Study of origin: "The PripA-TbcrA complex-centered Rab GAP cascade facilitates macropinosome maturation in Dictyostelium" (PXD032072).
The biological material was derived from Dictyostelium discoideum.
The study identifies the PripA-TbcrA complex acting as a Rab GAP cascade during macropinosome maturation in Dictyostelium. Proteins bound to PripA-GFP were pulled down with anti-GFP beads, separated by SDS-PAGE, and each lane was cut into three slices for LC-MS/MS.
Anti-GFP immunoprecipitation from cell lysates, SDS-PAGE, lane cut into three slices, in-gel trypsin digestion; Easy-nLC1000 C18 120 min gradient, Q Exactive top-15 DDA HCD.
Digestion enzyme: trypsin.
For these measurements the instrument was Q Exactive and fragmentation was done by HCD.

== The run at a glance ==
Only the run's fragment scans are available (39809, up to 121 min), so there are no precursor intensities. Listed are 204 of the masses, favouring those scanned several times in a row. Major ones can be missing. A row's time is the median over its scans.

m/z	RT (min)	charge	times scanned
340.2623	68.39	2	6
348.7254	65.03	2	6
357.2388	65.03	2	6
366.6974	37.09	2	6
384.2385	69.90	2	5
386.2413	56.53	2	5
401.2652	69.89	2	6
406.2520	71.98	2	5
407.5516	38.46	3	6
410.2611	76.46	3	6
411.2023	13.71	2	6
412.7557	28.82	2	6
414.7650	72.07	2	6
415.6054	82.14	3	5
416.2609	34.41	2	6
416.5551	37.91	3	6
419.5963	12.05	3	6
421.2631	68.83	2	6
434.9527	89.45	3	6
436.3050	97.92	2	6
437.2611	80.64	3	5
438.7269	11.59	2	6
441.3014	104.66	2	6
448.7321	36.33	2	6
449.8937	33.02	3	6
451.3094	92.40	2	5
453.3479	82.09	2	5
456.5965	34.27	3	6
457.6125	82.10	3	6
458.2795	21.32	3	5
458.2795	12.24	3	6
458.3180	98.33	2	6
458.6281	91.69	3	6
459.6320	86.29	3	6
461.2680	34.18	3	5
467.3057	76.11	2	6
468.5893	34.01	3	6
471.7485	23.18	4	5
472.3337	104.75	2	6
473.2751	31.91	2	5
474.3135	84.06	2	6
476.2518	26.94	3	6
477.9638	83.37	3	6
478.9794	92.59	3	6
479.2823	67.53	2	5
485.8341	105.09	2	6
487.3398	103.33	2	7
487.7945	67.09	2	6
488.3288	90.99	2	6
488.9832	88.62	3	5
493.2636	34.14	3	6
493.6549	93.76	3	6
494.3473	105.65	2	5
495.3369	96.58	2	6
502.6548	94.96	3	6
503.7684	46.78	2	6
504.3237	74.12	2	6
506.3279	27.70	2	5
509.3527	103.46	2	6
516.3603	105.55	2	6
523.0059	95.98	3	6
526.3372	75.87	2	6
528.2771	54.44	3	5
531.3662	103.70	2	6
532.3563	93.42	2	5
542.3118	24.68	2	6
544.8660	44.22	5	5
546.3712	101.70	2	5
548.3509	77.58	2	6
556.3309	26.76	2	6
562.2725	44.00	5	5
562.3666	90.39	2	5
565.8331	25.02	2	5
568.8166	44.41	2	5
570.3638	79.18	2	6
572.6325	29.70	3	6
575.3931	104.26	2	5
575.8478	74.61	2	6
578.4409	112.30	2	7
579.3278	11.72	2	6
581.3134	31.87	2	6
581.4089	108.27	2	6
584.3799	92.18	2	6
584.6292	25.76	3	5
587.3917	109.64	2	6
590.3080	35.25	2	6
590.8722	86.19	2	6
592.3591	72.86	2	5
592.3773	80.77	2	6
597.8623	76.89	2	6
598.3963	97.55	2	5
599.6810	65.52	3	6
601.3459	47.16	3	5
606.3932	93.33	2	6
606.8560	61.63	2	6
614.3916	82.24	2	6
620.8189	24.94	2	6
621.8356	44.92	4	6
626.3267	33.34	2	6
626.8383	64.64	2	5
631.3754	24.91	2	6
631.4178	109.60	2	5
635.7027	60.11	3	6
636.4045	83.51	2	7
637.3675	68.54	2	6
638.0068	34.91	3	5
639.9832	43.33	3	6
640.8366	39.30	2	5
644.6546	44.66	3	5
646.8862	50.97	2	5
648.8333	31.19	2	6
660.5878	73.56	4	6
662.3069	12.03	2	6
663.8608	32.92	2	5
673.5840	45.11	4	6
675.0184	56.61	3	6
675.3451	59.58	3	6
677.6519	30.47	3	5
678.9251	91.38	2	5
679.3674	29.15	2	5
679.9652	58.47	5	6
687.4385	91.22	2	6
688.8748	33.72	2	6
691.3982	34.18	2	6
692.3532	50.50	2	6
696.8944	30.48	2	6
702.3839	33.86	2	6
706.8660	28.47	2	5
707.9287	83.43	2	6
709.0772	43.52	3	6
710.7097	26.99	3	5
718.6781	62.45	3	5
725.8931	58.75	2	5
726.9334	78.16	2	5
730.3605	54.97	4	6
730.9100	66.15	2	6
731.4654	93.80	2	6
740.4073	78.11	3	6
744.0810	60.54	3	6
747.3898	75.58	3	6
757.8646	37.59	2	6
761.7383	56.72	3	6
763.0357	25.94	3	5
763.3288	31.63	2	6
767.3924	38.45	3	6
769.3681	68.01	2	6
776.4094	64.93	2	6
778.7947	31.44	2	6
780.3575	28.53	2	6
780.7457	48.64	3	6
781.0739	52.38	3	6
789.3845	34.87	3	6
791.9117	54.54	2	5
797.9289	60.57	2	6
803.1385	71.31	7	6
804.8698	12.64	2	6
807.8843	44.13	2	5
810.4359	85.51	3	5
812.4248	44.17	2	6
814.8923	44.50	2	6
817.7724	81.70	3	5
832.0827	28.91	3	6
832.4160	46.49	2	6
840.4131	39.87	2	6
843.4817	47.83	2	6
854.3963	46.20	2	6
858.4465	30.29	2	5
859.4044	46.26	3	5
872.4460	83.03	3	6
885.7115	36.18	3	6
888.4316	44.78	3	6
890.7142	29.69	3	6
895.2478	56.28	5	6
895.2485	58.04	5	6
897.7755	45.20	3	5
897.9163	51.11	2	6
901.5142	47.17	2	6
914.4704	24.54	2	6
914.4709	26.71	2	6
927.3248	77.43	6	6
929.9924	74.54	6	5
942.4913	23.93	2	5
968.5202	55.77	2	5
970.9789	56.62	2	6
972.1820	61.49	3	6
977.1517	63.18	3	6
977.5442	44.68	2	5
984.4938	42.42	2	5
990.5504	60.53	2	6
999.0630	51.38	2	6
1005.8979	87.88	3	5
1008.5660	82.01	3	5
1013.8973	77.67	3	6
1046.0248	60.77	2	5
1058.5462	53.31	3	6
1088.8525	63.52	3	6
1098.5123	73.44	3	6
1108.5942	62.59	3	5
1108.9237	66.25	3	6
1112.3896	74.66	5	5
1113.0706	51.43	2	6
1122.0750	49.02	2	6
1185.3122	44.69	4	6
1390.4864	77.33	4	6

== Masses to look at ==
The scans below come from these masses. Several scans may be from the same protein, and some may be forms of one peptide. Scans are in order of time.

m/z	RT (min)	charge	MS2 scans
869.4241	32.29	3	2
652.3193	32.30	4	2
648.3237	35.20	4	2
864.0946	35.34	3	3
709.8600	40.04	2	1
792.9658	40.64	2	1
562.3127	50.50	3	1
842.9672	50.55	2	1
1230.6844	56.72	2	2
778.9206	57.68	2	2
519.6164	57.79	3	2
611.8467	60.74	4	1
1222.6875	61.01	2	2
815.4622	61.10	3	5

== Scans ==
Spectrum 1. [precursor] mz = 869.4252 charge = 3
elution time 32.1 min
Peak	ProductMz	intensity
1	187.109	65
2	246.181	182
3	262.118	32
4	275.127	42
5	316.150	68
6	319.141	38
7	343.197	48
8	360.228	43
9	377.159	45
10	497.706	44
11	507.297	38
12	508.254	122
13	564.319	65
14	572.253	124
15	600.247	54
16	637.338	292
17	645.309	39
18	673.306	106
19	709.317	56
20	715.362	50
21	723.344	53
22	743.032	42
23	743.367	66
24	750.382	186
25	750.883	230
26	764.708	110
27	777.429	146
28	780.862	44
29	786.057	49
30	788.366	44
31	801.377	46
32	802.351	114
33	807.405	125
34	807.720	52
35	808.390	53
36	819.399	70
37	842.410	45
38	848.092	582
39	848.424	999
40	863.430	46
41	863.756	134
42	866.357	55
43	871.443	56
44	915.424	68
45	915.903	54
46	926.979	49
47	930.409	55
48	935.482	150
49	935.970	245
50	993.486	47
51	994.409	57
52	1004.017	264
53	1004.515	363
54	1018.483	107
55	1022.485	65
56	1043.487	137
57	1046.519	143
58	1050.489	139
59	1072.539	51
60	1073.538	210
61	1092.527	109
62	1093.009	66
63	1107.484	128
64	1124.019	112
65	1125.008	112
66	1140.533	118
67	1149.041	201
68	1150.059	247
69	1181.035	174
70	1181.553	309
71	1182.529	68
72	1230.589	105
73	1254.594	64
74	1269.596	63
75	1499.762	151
Peak identities:
246.181: y2
360.228: y3
507.297: y4
564.319: y5
777.429: y7
1046.519: y10
637.338: y12++
1499.762: y14
750.382: y14++
935.482: y17++
1004.017: y18++
1072.539: y19++
187.109: b2
316.150: b3
600.247: b5
866.357: b7
994.409: b8
497.706: b8++
1107.484: b9
780.862: b13++
915.424: b16++
1050.489: b19++
1124.019: b20++
1181.035: b21++
1230.589: b22++
343.197: y3-NH3
926.979: y17-NH3++
673.306: b6-CH4SO
802.351: b7-CH4SO
930.409: b8-CH4SO
1269.596: b11-CH4SO
572.253: a5
848.092: precursor-CH4SO+++
863.430: precursor-H2O+++
863.756: precursor-NH3+++
319.141: int GFN
508.254: int HEQL
750.883: y14++ iso1
848.424: precursor-CH4SO+++ iso1
1004.515: y18++ iso1
Assignment: SVEM[Oxidation]HHEQLPEARPGDNVGFNVK, confident
Protein: Elongation factor 1-alpha (eef1a1, P0CT31)

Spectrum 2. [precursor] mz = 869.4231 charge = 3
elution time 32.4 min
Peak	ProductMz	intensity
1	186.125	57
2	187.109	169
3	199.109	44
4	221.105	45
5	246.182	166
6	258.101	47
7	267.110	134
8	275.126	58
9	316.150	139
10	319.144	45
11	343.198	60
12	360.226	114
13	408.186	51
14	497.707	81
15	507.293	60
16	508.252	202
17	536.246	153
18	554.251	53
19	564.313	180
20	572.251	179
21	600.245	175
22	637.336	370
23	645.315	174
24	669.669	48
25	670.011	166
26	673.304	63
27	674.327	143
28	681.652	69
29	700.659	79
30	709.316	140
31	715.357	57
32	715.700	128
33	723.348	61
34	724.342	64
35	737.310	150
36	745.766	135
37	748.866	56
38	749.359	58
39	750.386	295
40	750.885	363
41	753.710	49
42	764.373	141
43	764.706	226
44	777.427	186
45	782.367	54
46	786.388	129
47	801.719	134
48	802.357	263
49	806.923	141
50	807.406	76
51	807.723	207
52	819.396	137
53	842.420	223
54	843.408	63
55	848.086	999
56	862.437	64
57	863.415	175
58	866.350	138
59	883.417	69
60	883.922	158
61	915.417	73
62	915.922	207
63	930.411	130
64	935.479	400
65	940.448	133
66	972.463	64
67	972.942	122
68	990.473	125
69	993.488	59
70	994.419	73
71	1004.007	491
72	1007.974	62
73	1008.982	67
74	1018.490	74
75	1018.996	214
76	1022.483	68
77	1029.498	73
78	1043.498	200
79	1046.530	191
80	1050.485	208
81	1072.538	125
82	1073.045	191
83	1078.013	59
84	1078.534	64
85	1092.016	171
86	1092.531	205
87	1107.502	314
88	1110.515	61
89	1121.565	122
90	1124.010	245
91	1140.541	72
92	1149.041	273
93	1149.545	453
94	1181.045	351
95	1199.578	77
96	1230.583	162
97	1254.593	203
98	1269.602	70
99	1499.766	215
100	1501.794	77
The same precursor as scan 1 and at about the same time. Shared peaks include scan 1's y7, y10, y12++, y14, y14++, y17++, y18++ and y19++.
Peak identities:
246.182: y2
360.226: y3
507.293: y4
564.313: y5
777.427: y7
1046.530: y10
637.336: y12++
1499.766: y14
750.386: y14++
806.923: y15++
935.479: y17++
1004.007: y18++
1072.538: y19++
764.373: y20+++
187.109: b2
316.150: b3
600.245: b5
737.310: b6
866.350: b7
497.707: b8++
1107.502: b9
554.251: b9++
915.417: b16++
1050.485: b19++
1124.010: b20++
1181.045: b21++
1230.583: b22++
343.198: y3-NH3
1029.498: y10-NH3
862.437: y16-NH3++
536.246: b5-CH4SO
673.304: b6-CH4SO
930.411: b8-CH4SO
1043.498: b9-CH4SO
1140.541: b10-CH4SO
572.251: a5
848.086: precursor-CH4SO+++
863.415: precursor-H2O+++
319.144: int GFN
508.252: int HEQL
750.885: y14++ iso1
764.706: y20+++ iso1
1073.045: y19++ iso1
Assignment: SVEM[Oxidation]HHEQLPEARPGDNVGFNVK, confident
Protein: Elongation factor 1-alpha (eef1a1, P0CT31)

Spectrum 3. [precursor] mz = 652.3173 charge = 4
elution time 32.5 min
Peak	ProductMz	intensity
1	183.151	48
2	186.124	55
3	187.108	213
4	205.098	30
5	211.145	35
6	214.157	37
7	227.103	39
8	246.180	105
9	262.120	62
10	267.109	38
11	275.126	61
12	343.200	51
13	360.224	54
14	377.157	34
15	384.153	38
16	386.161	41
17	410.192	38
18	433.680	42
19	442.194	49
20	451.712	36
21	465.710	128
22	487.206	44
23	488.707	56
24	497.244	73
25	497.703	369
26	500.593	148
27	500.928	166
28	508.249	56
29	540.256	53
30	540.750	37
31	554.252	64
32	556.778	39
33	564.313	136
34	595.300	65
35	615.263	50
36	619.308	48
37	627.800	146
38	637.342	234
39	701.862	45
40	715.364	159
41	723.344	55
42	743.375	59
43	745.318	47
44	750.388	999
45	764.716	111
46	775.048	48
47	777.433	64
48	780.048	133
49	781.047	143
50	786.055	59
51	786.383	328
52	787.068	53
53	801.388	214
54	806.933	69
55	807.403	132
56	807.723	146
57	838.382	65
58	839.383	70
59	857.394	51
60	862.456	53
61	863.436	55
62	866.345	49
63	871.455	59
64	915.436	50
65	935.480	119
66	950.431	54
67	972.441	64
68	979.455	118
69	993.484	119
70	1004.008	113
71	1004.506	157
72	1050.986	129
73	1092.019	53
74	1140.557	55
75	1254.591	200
The same neutral mass as scan 2, at another charge and at about the same time. The peaks in common include scan 2's y3, y5, y7, y12++, y14++, y15++, y17++ and y18++.
Peak identities:
246.180: y2
360.224: y3
564.313: y5
777.433: y7
637.342: y12++
701.862: y13++
750.388: y14++
500.593: y14+++
806.933: y15++
935.480: y17++
1004.008: y18++
715.364: y19+++
187.108: b2
866.345: b7
433.680: b7++
497.703: b8++
554.252: b9++
972.441: b17++
343.200: y3-NH3
862.456: y16-NH3++
488.707: b8-H2O++
183.151: int LP-CO
205.098: int GF
211.145: int LP
227.103: int PE
262.120: int FN
267.109: int HE
275.126: int HH
384.153: int PGDN
500.928: y14+++ iso1
1004.506: y18++ iso1
Assignment: SVEM[Oxidation]HHEQLPEARPGDNVGFNVK, fairly confident
Protein: Elongation factor 1-alpha (eef1a1, P0CT31)

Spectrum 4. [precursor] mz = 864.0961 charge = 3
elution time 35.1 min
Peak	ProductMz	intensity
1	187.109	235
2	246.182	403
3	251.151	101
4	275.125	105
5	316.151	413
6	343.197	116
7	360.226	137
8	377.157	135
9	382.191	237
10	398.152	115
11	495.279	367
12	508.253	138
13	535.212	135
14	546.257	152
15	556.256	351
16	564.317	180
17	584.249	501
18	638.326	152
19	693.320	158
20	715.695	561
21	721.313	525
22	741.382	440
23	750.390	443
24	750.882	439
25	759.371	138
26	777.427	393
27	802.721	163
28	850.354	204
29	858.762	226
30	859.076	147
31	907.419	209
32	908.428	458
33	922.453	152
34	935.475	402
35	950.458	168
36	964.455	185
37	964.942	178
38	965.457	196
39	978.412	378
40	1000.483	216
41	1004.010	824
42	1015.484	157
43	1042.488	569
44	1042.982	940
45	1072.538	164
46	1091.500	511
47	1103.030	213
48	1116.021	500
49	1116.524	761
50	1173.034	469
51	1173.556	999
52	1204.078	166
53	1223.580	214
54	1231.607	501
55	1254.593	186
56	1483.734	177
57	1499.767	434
Against scan 3, this peptide measures about 15.97 Da lighter. Shared peaks include that scan's b2, y2, y3, y5, y7, y14++, y17++ and y18++. Moved by the same mass, divided by the ion's charge: that scan's b7 to 850.354, b9++ to 546.257.
Peak identities:
246.182: y2
360.226: y3
564.317: y5
777.427: y7
1499.767: y14
750.390: y14++
935.475: y17++
1004.010: y18++
1072.538: y19++
187.109: b2
316.151: b3
584.249: b5
721.313: b6
850.354: b7
978.412: b8
1091.500: b9
546.257: b9++
907.419: b16++
1042.488: b19++
1116.021: b20++
1173.034: b21++
343.197: y3-NH3
741.382: y14-H2O++
556.256: a5
693.320: a6
275.125: int HH
398.152: int EMH
508.253: int HEQL
535.212: int EMHH
1042.982: b19++ iso1
1116.524: b20++ iso1
Assignment: SVEMHHEQLPEARPGDNVGFNVK, confident
Protein: Elongation factor 1-alpha (eef1a1, P0CT31)

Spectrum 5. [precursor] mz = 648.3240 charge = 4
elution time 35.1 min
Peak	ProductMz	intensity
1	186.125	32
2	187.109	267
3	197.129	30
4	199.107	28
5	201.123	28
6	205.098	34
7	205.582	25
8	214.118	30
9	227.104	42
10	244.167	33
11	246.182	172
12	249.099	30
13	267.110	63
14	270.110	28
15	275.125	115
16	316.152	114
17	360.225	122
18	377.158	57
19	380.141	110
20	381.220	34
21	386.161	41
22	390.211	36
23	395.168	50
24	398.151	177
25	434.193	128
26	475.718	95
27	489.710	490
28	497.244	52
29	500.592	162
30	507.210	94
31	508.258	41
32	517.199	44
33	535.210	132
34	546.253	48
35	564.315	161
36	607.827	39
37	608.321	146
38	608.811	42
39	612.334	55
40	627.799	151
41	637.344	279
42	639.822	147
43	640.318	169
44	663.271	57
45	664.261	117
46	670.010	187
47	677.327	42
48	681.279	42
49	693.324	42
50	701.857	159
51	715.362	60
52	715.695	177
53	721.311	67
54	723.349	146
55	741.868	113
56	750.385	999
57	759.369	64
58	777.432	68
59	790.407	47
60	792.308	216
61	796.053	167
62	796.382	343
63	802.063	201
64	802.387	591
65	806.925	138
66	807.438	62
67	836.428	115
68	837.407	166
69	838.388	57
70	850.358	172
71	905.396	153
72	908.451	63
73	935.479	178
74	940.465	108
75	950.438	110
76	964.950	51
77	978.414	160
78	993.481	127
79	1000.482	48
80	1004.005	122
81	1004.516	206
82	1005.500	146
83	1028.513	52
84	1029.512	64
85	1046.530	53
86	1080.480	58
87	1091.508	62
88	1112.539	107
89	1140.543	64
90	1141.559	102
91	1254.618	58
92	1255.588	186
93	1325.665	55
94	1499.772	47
Same neutral mass as scan 4, at another charge and at about the same time. The peaks in common include that scan's y2, y3, y5, y7, y14, y14++, y17++ and y18++.
Peak identities:
246.182: y2
360.225: y3
564.315: y5
777.432: y7
1046.530: y10
637.344: y12++
701.857: y13++
1499.772: y14
750.385: y14++
500.592: y14+++
806.925: y15++
935.479: y17++
1004.005: y18++
715.362: y19+++
802.063: y21+++
187.109: b2
316.152: b3
721.311: b6
850.358: b7
978.414: b8
489.710: b8++
1091.508: b9
546.253: b9++
1028.513: y10-H2O
1029.512: y10-NH3
741.868: y14-NH3++
186.125: int NV-CO
199.107: int PE-CO
205.098: int GF
214.118: int NV
227.104: int PE
249.099: int HE-H2O
267.110: int HE
270.110: int PGD
275.125: int HH
377.158: int HEQ-H2O
380.141: int EMH-H2O
395.168: int HEQ
398.151: int EMH
535.210: int EMHH
608.321: int PEARPG
Assignment: SVEMHHEQLPEARPGDNVGFNVK, confident
Protein: Elongation factor 1-alpha (eef1a1, P0CT31)

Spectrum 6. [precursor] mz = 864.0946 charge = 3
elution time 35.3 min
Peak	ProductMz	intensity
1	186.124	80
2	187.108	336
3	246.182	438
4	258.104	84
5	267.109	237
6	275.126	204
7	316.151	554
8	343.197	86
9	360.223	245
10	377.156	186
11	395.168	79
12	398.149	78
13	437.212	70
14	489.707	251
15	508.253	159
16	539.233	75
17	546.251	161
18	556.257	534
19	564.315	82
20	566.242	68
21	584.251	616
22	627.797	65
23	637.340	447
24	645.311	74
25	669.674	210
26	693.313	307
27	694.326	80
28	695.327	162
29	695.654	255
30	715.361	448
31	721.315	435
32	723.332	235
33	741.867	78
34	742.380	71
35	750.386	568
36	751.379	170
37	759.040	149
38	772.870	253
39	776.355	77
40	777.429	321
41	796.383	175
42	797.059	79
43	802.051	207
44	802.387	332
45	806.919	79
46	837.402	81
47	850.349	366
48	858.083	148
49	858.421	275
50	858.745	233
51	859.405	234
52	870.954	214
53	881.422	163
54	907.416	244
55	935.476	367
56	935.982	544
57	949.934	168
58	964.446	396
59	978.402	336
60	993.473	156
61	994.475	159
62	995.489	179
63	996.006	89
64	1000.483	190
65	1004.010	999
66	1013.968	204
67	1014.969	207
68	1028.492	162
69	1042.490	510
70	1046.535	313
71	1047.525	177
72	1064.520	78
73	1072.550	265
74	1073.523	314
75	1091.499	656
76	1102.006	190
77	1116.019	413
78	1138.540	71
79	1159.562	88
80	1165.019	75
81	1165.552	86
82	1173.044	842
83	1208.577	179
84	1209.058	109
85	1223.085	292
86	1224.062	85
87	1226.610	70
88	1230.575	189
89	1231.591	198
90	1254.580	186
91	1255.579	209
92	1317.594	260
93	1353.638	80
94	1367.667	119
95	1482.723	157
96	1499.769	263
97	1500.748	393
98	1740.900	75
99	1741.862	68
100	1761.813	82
Same precursor as scan 4 and at about the same time. The peaks in common include that scan's y3, y5, y7, y14, y14++, y17++, y18++ and y19++.
Peak identities:
246.182: y2
360.223: y3
564.315: y5
777.429: y7
1046.535: y10
637.340: y12++
1499.769: y14
750.386: y14++
806.919: y15++
1740.900: y16
870.954: y16++
935.476: y17++
1004.010: y18++
1072.550: y19++
759.040: y20+++
802.051: y21+++
187.108: b2
316.151: b3
584.251: b5
721.315: b6
850.349: b7
978.402: b8
489.707: b8++
1091.499: b9
546.251: b9++
1317.594: b11
772.870: b13++
907.416: b16++
964.446: b17++
1013.968: b18++
1042.490: b19++
1116.019: b20++
1173.044: b21++
343.197: y3-NH3
1482.723: y14-NH3
741.867: y14-NH3++
995.489: y18-NH3++
566.242: b5-H2O
556.257: a5
693.313: a6
858.083: precursor-H2O+++
858.421: precursor-NH3+++
267.109: int HE
275.126: int HH
377.156: int HEQ-H2O
395.168: int HEQ
398.149: int EMH
508.253: int HEQL
802.387: y21+++ iso1
935.982: y17++ iso1
Assignment: SVEMHHEQLPEARPGDNVGFNVK, confident
Protein: Elongation factor 1-alpha (eef1a1, P0CT31)

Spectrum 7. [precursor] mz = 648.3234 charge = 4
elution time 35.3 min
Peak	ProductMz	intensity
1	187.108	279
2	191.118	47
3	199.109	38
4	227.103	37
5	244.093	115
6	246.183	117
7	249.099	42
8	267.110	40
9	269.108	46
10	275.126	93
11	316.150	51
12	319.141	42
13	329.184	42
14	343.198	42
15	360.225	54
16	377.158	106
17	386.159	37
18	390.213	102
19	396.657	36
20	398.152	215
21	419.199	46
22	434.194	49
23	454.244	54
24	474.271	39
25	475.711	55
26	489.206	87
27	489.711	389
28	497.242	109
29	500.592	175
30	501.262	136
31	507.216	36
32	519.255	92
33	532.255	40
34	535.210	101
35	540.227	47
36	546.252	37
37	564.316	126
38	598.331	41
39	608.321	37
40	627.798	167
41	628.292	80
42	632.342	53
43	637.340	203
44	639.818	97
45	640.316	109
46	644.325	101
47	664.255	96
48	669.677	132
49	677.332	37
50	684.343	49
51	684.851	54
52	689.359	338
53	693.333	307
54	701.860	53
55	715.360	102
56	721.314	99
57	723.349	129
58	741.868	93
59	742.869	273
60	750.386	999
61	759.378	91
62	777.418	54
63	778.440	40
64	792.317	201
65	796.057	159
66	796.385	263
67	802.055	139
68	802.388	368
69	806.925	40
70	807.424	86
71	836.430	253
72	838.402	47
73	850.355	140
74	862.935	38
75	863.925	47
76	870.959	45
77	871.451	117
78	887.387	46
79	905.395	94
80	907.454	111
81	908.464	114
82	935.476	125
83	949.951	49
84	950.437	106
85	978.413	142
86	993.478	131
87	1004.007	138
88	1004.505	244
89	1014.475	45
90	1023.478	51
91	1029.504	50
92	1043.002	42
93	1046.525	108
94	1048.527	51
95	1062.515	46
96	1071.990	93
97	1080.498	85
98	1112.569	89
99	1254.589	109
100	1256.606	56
The same neutral mass as scan 4, in a different charge state and at about the same time. Recurring here: scan 4's b8, b9++, y2, y3, y5, y14++, y17++ and y18++.
Peak identities:
246.183: y2
360.225: y3
564.316: y5
1046.525: y10
637.340: y12++
701.860: y13++
750.386: y14++
500.592: y14+++
806.925: y15++
870.959: y16++
935.476: y17++
1004.007: y18++
669.677: y18+++
715.360: y19+++
802.055: y21+++
187.108: b2
316.150: b3
721.314: b6
850.355: b7
978.413: b8
489.711: b8++
546.252: b9++
343.198: y3-NH3
1029.504: y10-NH3
741.868: y14-NH3++
319.141: int GFN
398.152: int EMH
454.244: int PEAR
535.210: int EMHH
608.321: int PEARPG
802.388: y21+++ iso1
1004.505: y18++ iso1
Assignment: SVEMHHEQLPEARPGDNVGFNVK, confident
Protein: Elongation factor 1-alpha (eef1a1, P0CT31)

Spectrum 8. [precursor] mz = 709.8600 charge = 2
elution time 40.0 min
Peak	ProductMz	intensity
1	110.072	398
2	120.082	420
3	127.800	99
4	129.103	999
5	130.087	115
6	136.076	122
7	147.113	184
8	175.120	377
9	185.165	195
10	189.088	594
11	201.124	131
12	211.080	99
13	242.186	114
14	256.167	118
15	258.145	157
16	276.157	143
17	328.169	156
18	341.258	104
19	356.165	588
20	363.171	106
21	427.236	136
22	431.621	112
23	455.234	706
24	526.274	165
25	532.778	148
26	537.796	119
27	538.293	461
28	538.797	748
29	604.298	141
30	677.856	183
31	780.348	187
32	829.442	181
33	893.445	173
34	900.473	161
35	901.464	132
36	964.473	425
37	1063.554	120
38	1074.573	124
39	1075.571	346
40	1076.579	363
Peak identities:
147.113: y1
276.157: y2
780.348: y6
893.445: y7
964.473: y8
1063.554: y9
356.165: b3
455.234: b4
526.274: b5
129.103: y1-H2O
130.087: y1-NH3
258.145: y2-H2O
829.442: y7-CH4SO
328.169: a3
427.236: a4
677.856: precursor-CH4SO++
Assignment: [Gln->pyro-Glu]-QMIVAINKM[Oxidation]DEK, confident
Protein: Elongation factor 1-alpha (eef1a1, P0CT31)

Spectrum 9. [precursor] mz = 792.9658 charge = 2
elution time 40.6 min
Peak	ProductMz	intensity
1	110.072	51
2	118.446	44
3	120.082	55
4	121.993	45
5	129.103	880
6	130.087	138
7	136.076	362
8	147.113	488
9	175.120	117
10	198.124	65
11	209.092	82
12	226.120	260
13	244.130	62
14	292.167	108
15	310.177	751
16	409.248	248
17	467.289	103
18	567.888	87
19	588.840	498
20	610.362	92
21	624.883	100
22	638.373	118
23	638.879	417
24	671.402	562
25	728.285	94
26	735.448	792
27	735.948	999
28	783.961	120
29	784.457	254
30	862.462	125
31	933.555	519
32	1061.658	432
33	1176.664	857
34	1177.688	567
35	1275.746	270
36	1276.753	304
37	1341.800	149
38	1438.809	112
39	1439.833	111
Peak identities:
147.113: y1
310.177: y2
409.248: y3
862.462: y7
1341.800: y11
671.402: y11++
735.448: y12++
244.130: b2
610.362: b5
467.289: b8++
1061.658: b9
1176.664: b10
588.840: b10++
1275.746: b11
638.373: b11++
1438.809: b12
129.103: y1-H2O
130.087: y1-NH3
292.167: y2-H2O
226.120: b2-H2O
783.961: precursor-H2O++
784.457: precursor-NH3++
136.076: imm(Y)
735.948: y12++ iso1
1276.753: b11 iso1
Assignment: DKPLRIPLQDVYK, confident
Protein: Elongation factor 1-alpha (eef1a1, P0CT31)

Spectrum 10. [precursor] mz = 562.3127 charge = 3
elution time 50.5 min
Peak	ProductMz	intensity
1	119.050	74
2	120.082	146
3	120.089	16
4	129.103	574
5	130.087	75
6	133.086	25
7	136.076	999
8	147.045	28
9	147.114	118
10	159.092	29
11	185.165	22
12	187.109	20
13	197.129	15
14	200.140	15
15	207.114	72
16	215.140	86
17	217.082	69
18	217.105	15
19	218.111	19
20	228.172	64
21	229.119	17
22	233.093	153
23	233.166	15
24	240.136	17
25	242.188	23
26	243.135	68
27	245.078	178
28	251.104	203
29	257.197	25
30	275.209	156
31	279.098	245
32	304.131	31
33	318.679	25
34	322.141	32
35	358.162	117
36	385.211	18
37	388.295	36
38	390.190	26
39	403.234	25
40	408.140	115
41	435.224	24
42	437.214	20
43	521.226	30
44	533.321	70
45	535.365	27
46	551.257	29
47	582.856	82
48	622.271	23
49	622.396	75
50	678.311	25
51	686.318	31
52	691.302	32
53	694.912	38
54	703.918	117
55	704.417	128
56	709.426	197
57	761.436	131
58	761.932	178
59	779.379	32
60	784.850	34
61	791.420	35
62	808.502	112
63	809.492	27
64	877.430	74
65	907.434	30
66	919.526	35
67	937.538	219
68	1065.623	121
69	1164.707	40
Peak identities:
147.114: y1
275.209: y2
388.295: y3
535.365: y4
622.396: y5
709.426: y6
808.502: y7
937.538: y8
1065.623: y9
533.321: y9++
1164.707: y10
582.856: y10++
703.918: y12++
761.436: y13++
279.098: b2
408.140: b3
521.226: b4
877.430: b7
129.103: y1-H2O
130.087: y1-NH3
257.197: y2-H2O
919.526: y8-H2O
694.912: y12-H2O++
251.104: a2
187.109: int VS
215.140: int EI-CO
217.082: int DE-CO
228.172: int VK
229.119: int EV
242.188: int IK
243.135: int EI
245.078: int DE
304.131: int SSF-H2O
322.141: int SSF
358.162: int DEI
435.224: int SSFI
120.082: imm(F)
136.076: imm(Y)
704.417: y12++ iso1
761.932: y13++ iso1
Assignment: YDEIVKEVSSFIKK, confident
Protein: Elongation factor 1-alpha (eef1a1, P0CT31)

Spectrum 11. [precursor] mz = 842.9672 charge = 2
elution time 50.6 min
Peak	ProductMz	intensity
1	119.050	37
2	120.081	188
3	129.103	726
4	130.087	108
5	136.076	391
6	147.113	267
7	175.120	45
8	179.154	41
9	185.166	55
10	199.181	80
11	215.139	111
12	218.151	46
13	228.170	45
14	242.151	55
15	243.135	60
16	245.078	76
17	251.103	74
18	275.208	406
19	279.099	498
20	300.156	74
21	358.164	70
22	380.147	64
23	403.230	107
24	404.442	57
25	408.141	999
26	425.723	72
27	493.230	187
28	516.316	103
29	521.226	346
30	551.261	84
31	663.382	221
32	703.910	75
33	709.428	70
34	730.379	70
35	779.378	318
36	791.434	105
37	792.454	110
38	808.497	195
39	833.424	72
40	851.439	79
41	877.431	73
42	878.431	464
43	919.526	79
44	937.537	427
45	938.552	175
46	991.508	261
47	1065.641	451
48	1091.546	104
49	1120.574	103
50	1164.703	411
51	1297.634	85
The same neutral mass as scan 10, at another charge and at about the same time. Recurring here: scan 10's b7, y1, y2, y6, y7, y8, y9 and y10.
Peak identities:
147.113: y1
275.208: y2
709.428: y6
808.497: y7
937.537: y8
1065.641: y9
1164.703: y10
279.099: b2
408.141: b3
521.226: b4
877.431: b7
1297.634: b11
129.103: y1-H2O
130.087: y1-NH3
919.526: y8-H2O
730.379: b6-H2O
251.103: a2
380.147: a3
493.230: a4
215.139: int EI-CO
228.170: int VK
243.135: int EI
245.078: int DE
358.164: int DEI
120.081: imm(F)
136.076: imm(Y)
Assignment: YDEIVKEVSSFIKK, confident
Protein: Elongation factor 1-alpha (eef1a1, P0CT31)

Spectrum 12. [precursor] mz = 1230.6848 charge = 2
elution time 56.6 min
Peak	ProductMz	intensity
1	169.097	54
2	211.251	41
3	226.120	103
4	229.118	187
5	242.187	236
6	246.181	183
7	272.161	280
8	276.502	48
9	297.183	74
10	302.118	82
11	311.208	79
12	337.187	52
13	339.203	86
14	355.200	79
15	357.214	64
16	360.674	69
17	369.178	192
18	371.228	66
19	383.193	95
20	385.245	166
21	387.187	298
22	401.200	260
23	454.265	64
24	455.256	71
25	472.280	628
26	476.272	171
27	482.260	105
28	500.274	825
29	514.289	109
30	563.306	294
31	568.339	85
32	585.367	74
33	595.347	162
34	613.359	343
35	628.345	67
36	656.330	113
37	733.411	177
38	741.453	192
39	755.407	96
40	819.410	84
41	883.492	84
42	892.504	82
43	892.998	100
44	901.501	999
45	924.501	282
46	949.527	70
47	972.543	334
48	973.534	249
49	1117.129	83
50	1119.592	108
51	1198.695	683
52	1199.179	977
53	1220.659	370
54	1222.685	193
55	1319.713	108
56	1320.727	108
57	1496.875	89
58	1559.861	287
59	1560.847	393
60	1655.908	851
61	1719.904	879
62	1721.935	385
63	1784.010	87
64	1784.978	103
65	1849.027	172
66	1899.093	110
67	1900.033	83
Peak identities:
246.181: y2
476.272: y4
563.306: y5
733.411: y7
901.501: y9
972.543: y10
1119.592: y11
1220.659: y12
1319.713: y13
1719.904: y17
924.501: y18++
229.118: b2
387.187: b4
500.274: b5
613.359: b6
741.453: b7
1559.861: b15
1784.978: b18
892.998: b18++
949.527: b19++
357.214: y3-H2O
883.492: y9-H2O
1655.908: y17-CH4SO
1784.010: y18-CH4SO
892.504: y18-CH4SO++
369.178: b4-H2O
482.260: b5-H2O
595.347: b6-H2O
1222.685: b12-H2O
472.280: a5
169.097: int AP
226.120: int PAG
242.187: int IK
272.161: int TGI
302.118: int PGM[Oxidation]
339.203: int PAGL
385.245: int TGII
1320.727: y13 iso1
Assignment: VETGIIKPGM[Oxidation]VVTFAPAGLSTEVK, confident
Protein: Elongation factor 1-alpha (eef1a1, P0CT31)

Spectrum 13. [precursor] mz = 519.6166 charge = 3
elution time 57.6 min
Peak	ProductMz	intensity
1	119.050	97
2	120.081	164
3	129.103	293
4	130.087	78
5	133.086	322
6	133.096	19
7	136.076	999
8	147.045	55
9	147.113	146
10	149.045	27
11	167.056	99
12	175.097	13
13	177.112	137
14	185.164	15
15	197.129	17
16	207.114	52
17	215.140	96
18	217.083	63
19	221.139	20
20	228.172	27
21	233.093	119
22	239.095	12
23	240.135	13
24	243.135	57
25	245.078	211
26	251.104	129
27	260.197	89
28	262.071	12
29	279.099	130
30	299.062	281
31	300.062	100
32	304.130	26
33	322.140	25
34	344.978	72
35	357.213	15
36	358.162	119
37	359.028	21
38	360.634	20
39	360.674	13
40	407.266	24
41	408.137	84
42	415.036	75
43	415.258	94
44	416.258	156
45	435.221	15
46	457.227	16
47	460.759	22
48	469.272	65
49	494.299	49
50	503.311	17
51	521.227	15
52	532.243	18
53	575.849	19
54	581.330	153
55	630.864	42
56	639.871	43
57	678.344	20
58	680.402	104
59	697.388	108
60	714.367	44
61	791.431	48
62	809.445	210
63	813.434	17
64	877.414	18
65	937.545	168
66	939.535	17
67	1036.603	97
Compared with scan 10, this peptide measures about 128.09 Da lighter. Shared peaks include scan 10's b2, b3, b4 and y1. Moved by the same mass: scan 10's y4 to 407.266 (y3 here), y5 to 494.299 (y4 here), y6 to 581.330 (y5 here), y7 to 680.402 (y6 here), y8 to 809.445 (y7 here).
Peak identities:
147.113: y1
260.197: y2
407.266: y3
494.299: y4
581.330: y5
680.402: y6
809.445: y7
937.545: y8
469.272: y8++
1036.603: y9
639.871: y11++
697.388: y12++
279.099: b2
408.137: b3
521.227: b4
129.103: y1-H2O
130.087: y1-NH3
791.431: y7-H2O
460.759: y8-NH3++
630.864: y11-H2O++
251.104: a2
215.140: int EI-CO
217.083: int DE-CO
228.172: int VK
243.135: int EI
245.078: int DE
304.130: int SSF-H2O
322.140: int SSF
357.213: int VKE
358.162: int DEI
120.081: imm(F)
136.076: imm(Y)
Assignment: YDEIVKEVSSFIK, confident
Protein: Elongation factor 1-alpha (eef1a1, P0CT31)

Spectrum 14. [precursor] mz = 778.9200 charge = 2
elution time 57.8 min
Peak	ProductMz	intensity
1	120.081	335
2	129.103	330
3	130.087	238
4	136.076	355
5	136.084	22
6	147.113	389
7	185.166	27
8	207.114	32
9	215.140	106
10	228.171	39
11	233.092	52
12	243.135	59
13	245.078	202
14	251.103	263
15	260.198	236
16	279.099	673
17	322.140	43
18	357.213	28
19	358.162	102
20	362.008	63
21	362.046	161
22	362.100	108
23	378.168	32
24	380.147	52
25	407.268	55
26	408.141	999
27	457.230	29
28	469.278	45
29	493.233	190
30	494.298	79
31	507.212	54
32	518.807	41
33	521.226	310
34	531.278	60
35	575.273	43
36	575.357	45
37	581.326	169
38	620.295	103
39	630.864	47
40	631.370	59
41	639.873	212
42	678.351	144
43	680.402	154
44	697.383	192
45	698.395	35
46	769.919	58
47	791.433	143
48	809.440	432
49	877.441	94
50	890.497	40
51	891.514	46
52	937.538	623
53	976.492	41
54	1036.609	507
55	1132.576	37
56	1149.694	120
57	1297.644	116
Same neutral mass as scan 13, in a different charge state and at about the same time. The peaks in common include that scan's y5, y6, y7, y8, y8++, y9, y11++ and y12++.
Peak identities:
147.113: y1
260.198: y2
407.268: y3
494.298: y4
581.326: y5
680.402: y6
809.440: y7
937.538: y8
469.278: y8++
1036.609: y9
518.807: y9++
1149.694: y10
575.357: y10++
639.873: y11++
697.383: y12++
279.099: b2
408.141: b3
521.226: b4
620.295: b5
877.441: b7
976.492: b8
1297.644: b11
129.103: y1-H2O
130.087: y1-NH3
791.433: y7-H2O
630.864: y11-H2O++
251.103: a2
380.147: a3
493.233: a4
769.919: precursor-H2O++
215.140: int EI-CO
228.171: int VK
243.135: int EI
245.078: int DE
322.140: int SSF
357.213: int VKE
358.162: int DEI
457.230: int DEIV
120.081: imm(F)
136.076: imm(Y)
631.370: y11-H2O++ iso1
Assignment: YDEIVKEVSSFIK, confident
Protein: Elongation factor 1-alpha (eef1a1, P0CT31)

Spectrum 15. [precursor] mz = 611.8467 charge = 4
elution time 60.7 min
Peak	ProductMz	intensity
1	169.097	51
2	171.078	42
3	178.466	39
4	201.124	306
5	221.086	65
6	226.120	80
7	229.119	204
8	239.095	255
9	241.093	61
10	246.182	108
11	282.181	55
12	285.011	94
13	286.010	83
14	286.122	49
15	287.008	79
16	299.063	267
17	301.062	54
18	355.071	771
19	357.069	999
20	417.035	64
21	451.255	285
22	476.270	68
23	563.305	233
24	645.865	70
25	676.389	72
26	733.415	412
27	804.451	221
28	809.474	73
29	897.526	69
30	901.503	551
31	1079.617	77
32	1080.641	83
Relative to scan 12, this peptide measures about 16.00 Da lighter. The peaks in common include scan 12's b2, y2, y4, y5, y7 and y9.
Peak identities:
246.182: y2
476.270: y4
563.305: y5
676.389: y6
733.415: y7
804.451: y8
901.503: y9
451.255: y9++
229.119: b2
201.124: a2
169.097: int AP
226.120: int PAG
286.122: int PGM
Assignment: VETGIIKPGMVVTFAPAGLSTEVK, fairly confident
Protein: Elongation factor 1-alpha (eef1a1, P0CT31)

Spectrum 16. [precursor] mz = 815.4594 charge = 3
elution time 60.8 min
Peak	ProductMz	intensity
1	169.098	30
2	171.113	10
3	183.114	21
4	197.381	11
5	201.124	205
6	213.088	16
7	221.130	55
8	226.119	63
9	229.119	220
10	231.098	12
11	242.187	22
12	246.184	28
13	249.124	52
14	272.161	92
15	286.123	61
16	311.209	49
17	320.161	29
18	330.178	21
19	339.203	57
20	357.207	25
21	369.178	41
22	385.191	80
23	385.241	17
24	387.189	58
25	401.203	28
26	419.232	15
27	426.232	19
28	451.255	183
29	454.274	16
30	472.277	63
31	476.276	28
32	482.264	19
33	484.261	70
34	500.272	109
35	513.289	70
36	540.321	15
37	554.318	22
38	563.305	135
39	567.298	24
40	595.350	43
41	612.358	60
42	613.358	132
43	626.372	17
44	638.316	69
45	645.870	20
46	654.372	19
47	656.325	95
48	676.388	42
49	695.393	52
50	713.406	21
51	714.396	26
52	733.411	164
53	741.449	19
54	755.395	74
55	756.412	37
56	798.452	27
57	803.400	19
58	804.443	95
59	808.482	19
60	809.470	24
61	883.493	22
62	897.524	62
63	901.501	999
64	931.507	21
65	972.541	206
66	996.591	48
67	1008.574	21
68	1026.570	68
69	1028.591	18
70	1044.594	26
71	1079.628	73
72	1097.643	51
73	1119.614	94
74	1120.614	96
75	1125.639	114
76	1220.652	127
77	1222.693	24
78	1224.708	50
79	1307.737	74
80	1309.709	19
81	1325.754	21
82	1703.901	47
Same neutral mass as scan 15, in a different charge state and at about the same time. Shared peaks include scan 15's y2, y4, y5, y6, y7, y8, y9 and y9++.
Peak identities:
246.184: y2
476.276: y4
563.305: y5
676.388: y6
733.411: y7
804.443: y8
901.501: y9
451.255: y9++
972.541: y10
1119.614: y11
1220.652: y12
1703.901: y17
229.119: b2
387.189: b4
500.272: b5
613.358: b6
741.449: b7
1026.570: b10
1125.639: b11
1224.708: b12
1325.754: b13
883.493: y9-H2O
369.178: b4-H2O
482.264: b5-H2O
595.350: b6-H2O
554.318: b11-H2O++
1307.737: b13-H2O
654.372: b13-H2O++
201.124: a2
472.277: a5
1097.643: a11
169.098: int AP
171.113: int GI
213.088: int ET-H2O
221.130: int TF-CO
226.119: int PAG
231.098: int ET
242.187: int IK
249.124: int TF
272.161: int TGI
286.123: int PGM
320.161: int TFA
339.203: int PAGL
385.191: int PGMV
401.203: int ETGI
419.232: int VTFA
484.261: int PGMVV
1120.614: y11 iso1
Assignment: VETGIIKPGMVVTFAPAGLSTEVK, confident
Protein: Elongation factor 1-alpha (eef1a1, P0CT31)

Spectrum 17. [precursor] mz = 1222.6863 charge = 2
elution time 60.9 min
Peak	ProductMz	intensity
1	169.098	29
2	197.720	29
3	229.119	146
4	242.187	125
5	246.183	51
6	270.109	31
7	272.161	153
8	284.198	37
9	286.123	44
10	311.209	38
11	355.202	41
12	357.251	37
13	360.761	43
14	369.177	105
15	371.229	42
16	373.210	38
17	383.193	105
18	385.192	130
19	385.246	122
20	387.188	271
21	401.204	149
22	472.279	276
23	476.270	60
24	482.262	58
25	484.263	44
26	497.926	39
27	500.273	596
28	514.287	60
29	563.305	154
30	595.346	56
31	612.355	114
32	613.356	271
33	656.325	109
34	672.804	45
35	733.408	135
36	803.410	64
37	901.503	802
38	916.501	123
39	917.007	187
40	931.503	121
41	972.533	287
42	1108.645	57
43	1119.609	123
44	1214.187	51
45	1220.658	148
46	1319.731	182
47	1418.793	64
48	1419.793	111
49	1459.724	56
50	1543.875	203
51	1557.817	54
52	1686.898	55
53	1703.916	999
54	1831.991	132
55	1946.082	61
The same neutral mass as scan 15, at another charge and at about the same time. The peaks in common include scan 15's b2, y2, y4, y5, y7 and y9.
Peak identities:
246.183: y2
476.270: y4
563.305: y5
733.408: y7
901.503: y9
972.533: y10
1119.609: y11
1220.658: y12
1319.731: y13
1418.793: y14
1703.916: y17
1831.991: y18
916.501: y18++
229.119: b2
387.188: b4
500.273: b5
613.356: b6
1543.875: b15
1686.898: y17-NH3
369.177: b4-H2O
482.262: b5-H2O
595.346: b6-H2O
472.279: a5
169.098: int AP
242.187: int IK
272.161: int TGI
284.198: int GII
286.123: int PGM
385.192: int PGMV
385.246: int TGII
401.204: int ETGI
484.263: int PGMVV
917.007: y18++ iso1
Assignment: VETGIIKPGMVVTFAPAGLSTEVK, confident
Protein: Elongation factor 1-alpha (eef1a1, P0CT31)

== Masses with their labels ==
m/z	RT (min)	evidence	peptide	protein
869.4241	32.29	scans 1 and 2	SVEM[Oxidation]HHEQLPEARPGDNVGFNVK	eef1a1
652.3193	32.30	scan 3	SVEM[Oxidation]HHEQLPEARPGDNVGFNVK	eef1a1
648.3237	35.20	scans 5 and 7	SVEMHHEQLPEARPGDNVGFNVK	eef1a1
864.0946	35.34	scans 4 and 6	SVEMHHEQLPEARPGDNVGFNVK	eef1a1
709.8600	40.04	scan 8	[Gln->pyro-Glu]-QMIVAINKM[Oxidation]DEK	eef1a1
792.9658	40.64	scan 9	DKPLRIPLQDVYK	eef1a1
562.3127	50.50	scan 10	YDEIVKEVSSFIKK	eef1a1
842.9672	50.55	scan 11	YDEIVKEVSSFIKK	eef1a1
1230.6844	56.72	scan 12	VETGIIKPGM[Oxidation]VVTFAPAGLSTEVK	eef1a1
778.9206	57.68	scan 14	YDEIVKEVSSFIK	eef1a1
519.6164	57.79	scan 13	YDEIVKEVSSFIK	eef1a1
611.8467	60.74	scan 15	VETGIIKPGMVVTFAPAGLSTEVK	eef1a1
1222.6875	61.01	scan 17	VETGIIKPGMVVTFAPAGLSTEVK	eef1a1
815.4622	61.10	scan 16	VETGIIKPGMVVTFAPAGLSTEVK	eef1a1

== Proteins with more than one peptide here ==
- Scans 1, 2, 3, 4, 5, 6, 7, 8, 9, 10, 11, 12, 13, 14, 15, 16 and 17: 6 peptides of Elongation factor 1-alpha (eef1a1, P0CT31). These scans cover residues 147-158, 167-180, 231-243 and 255-301 of its 453 residues.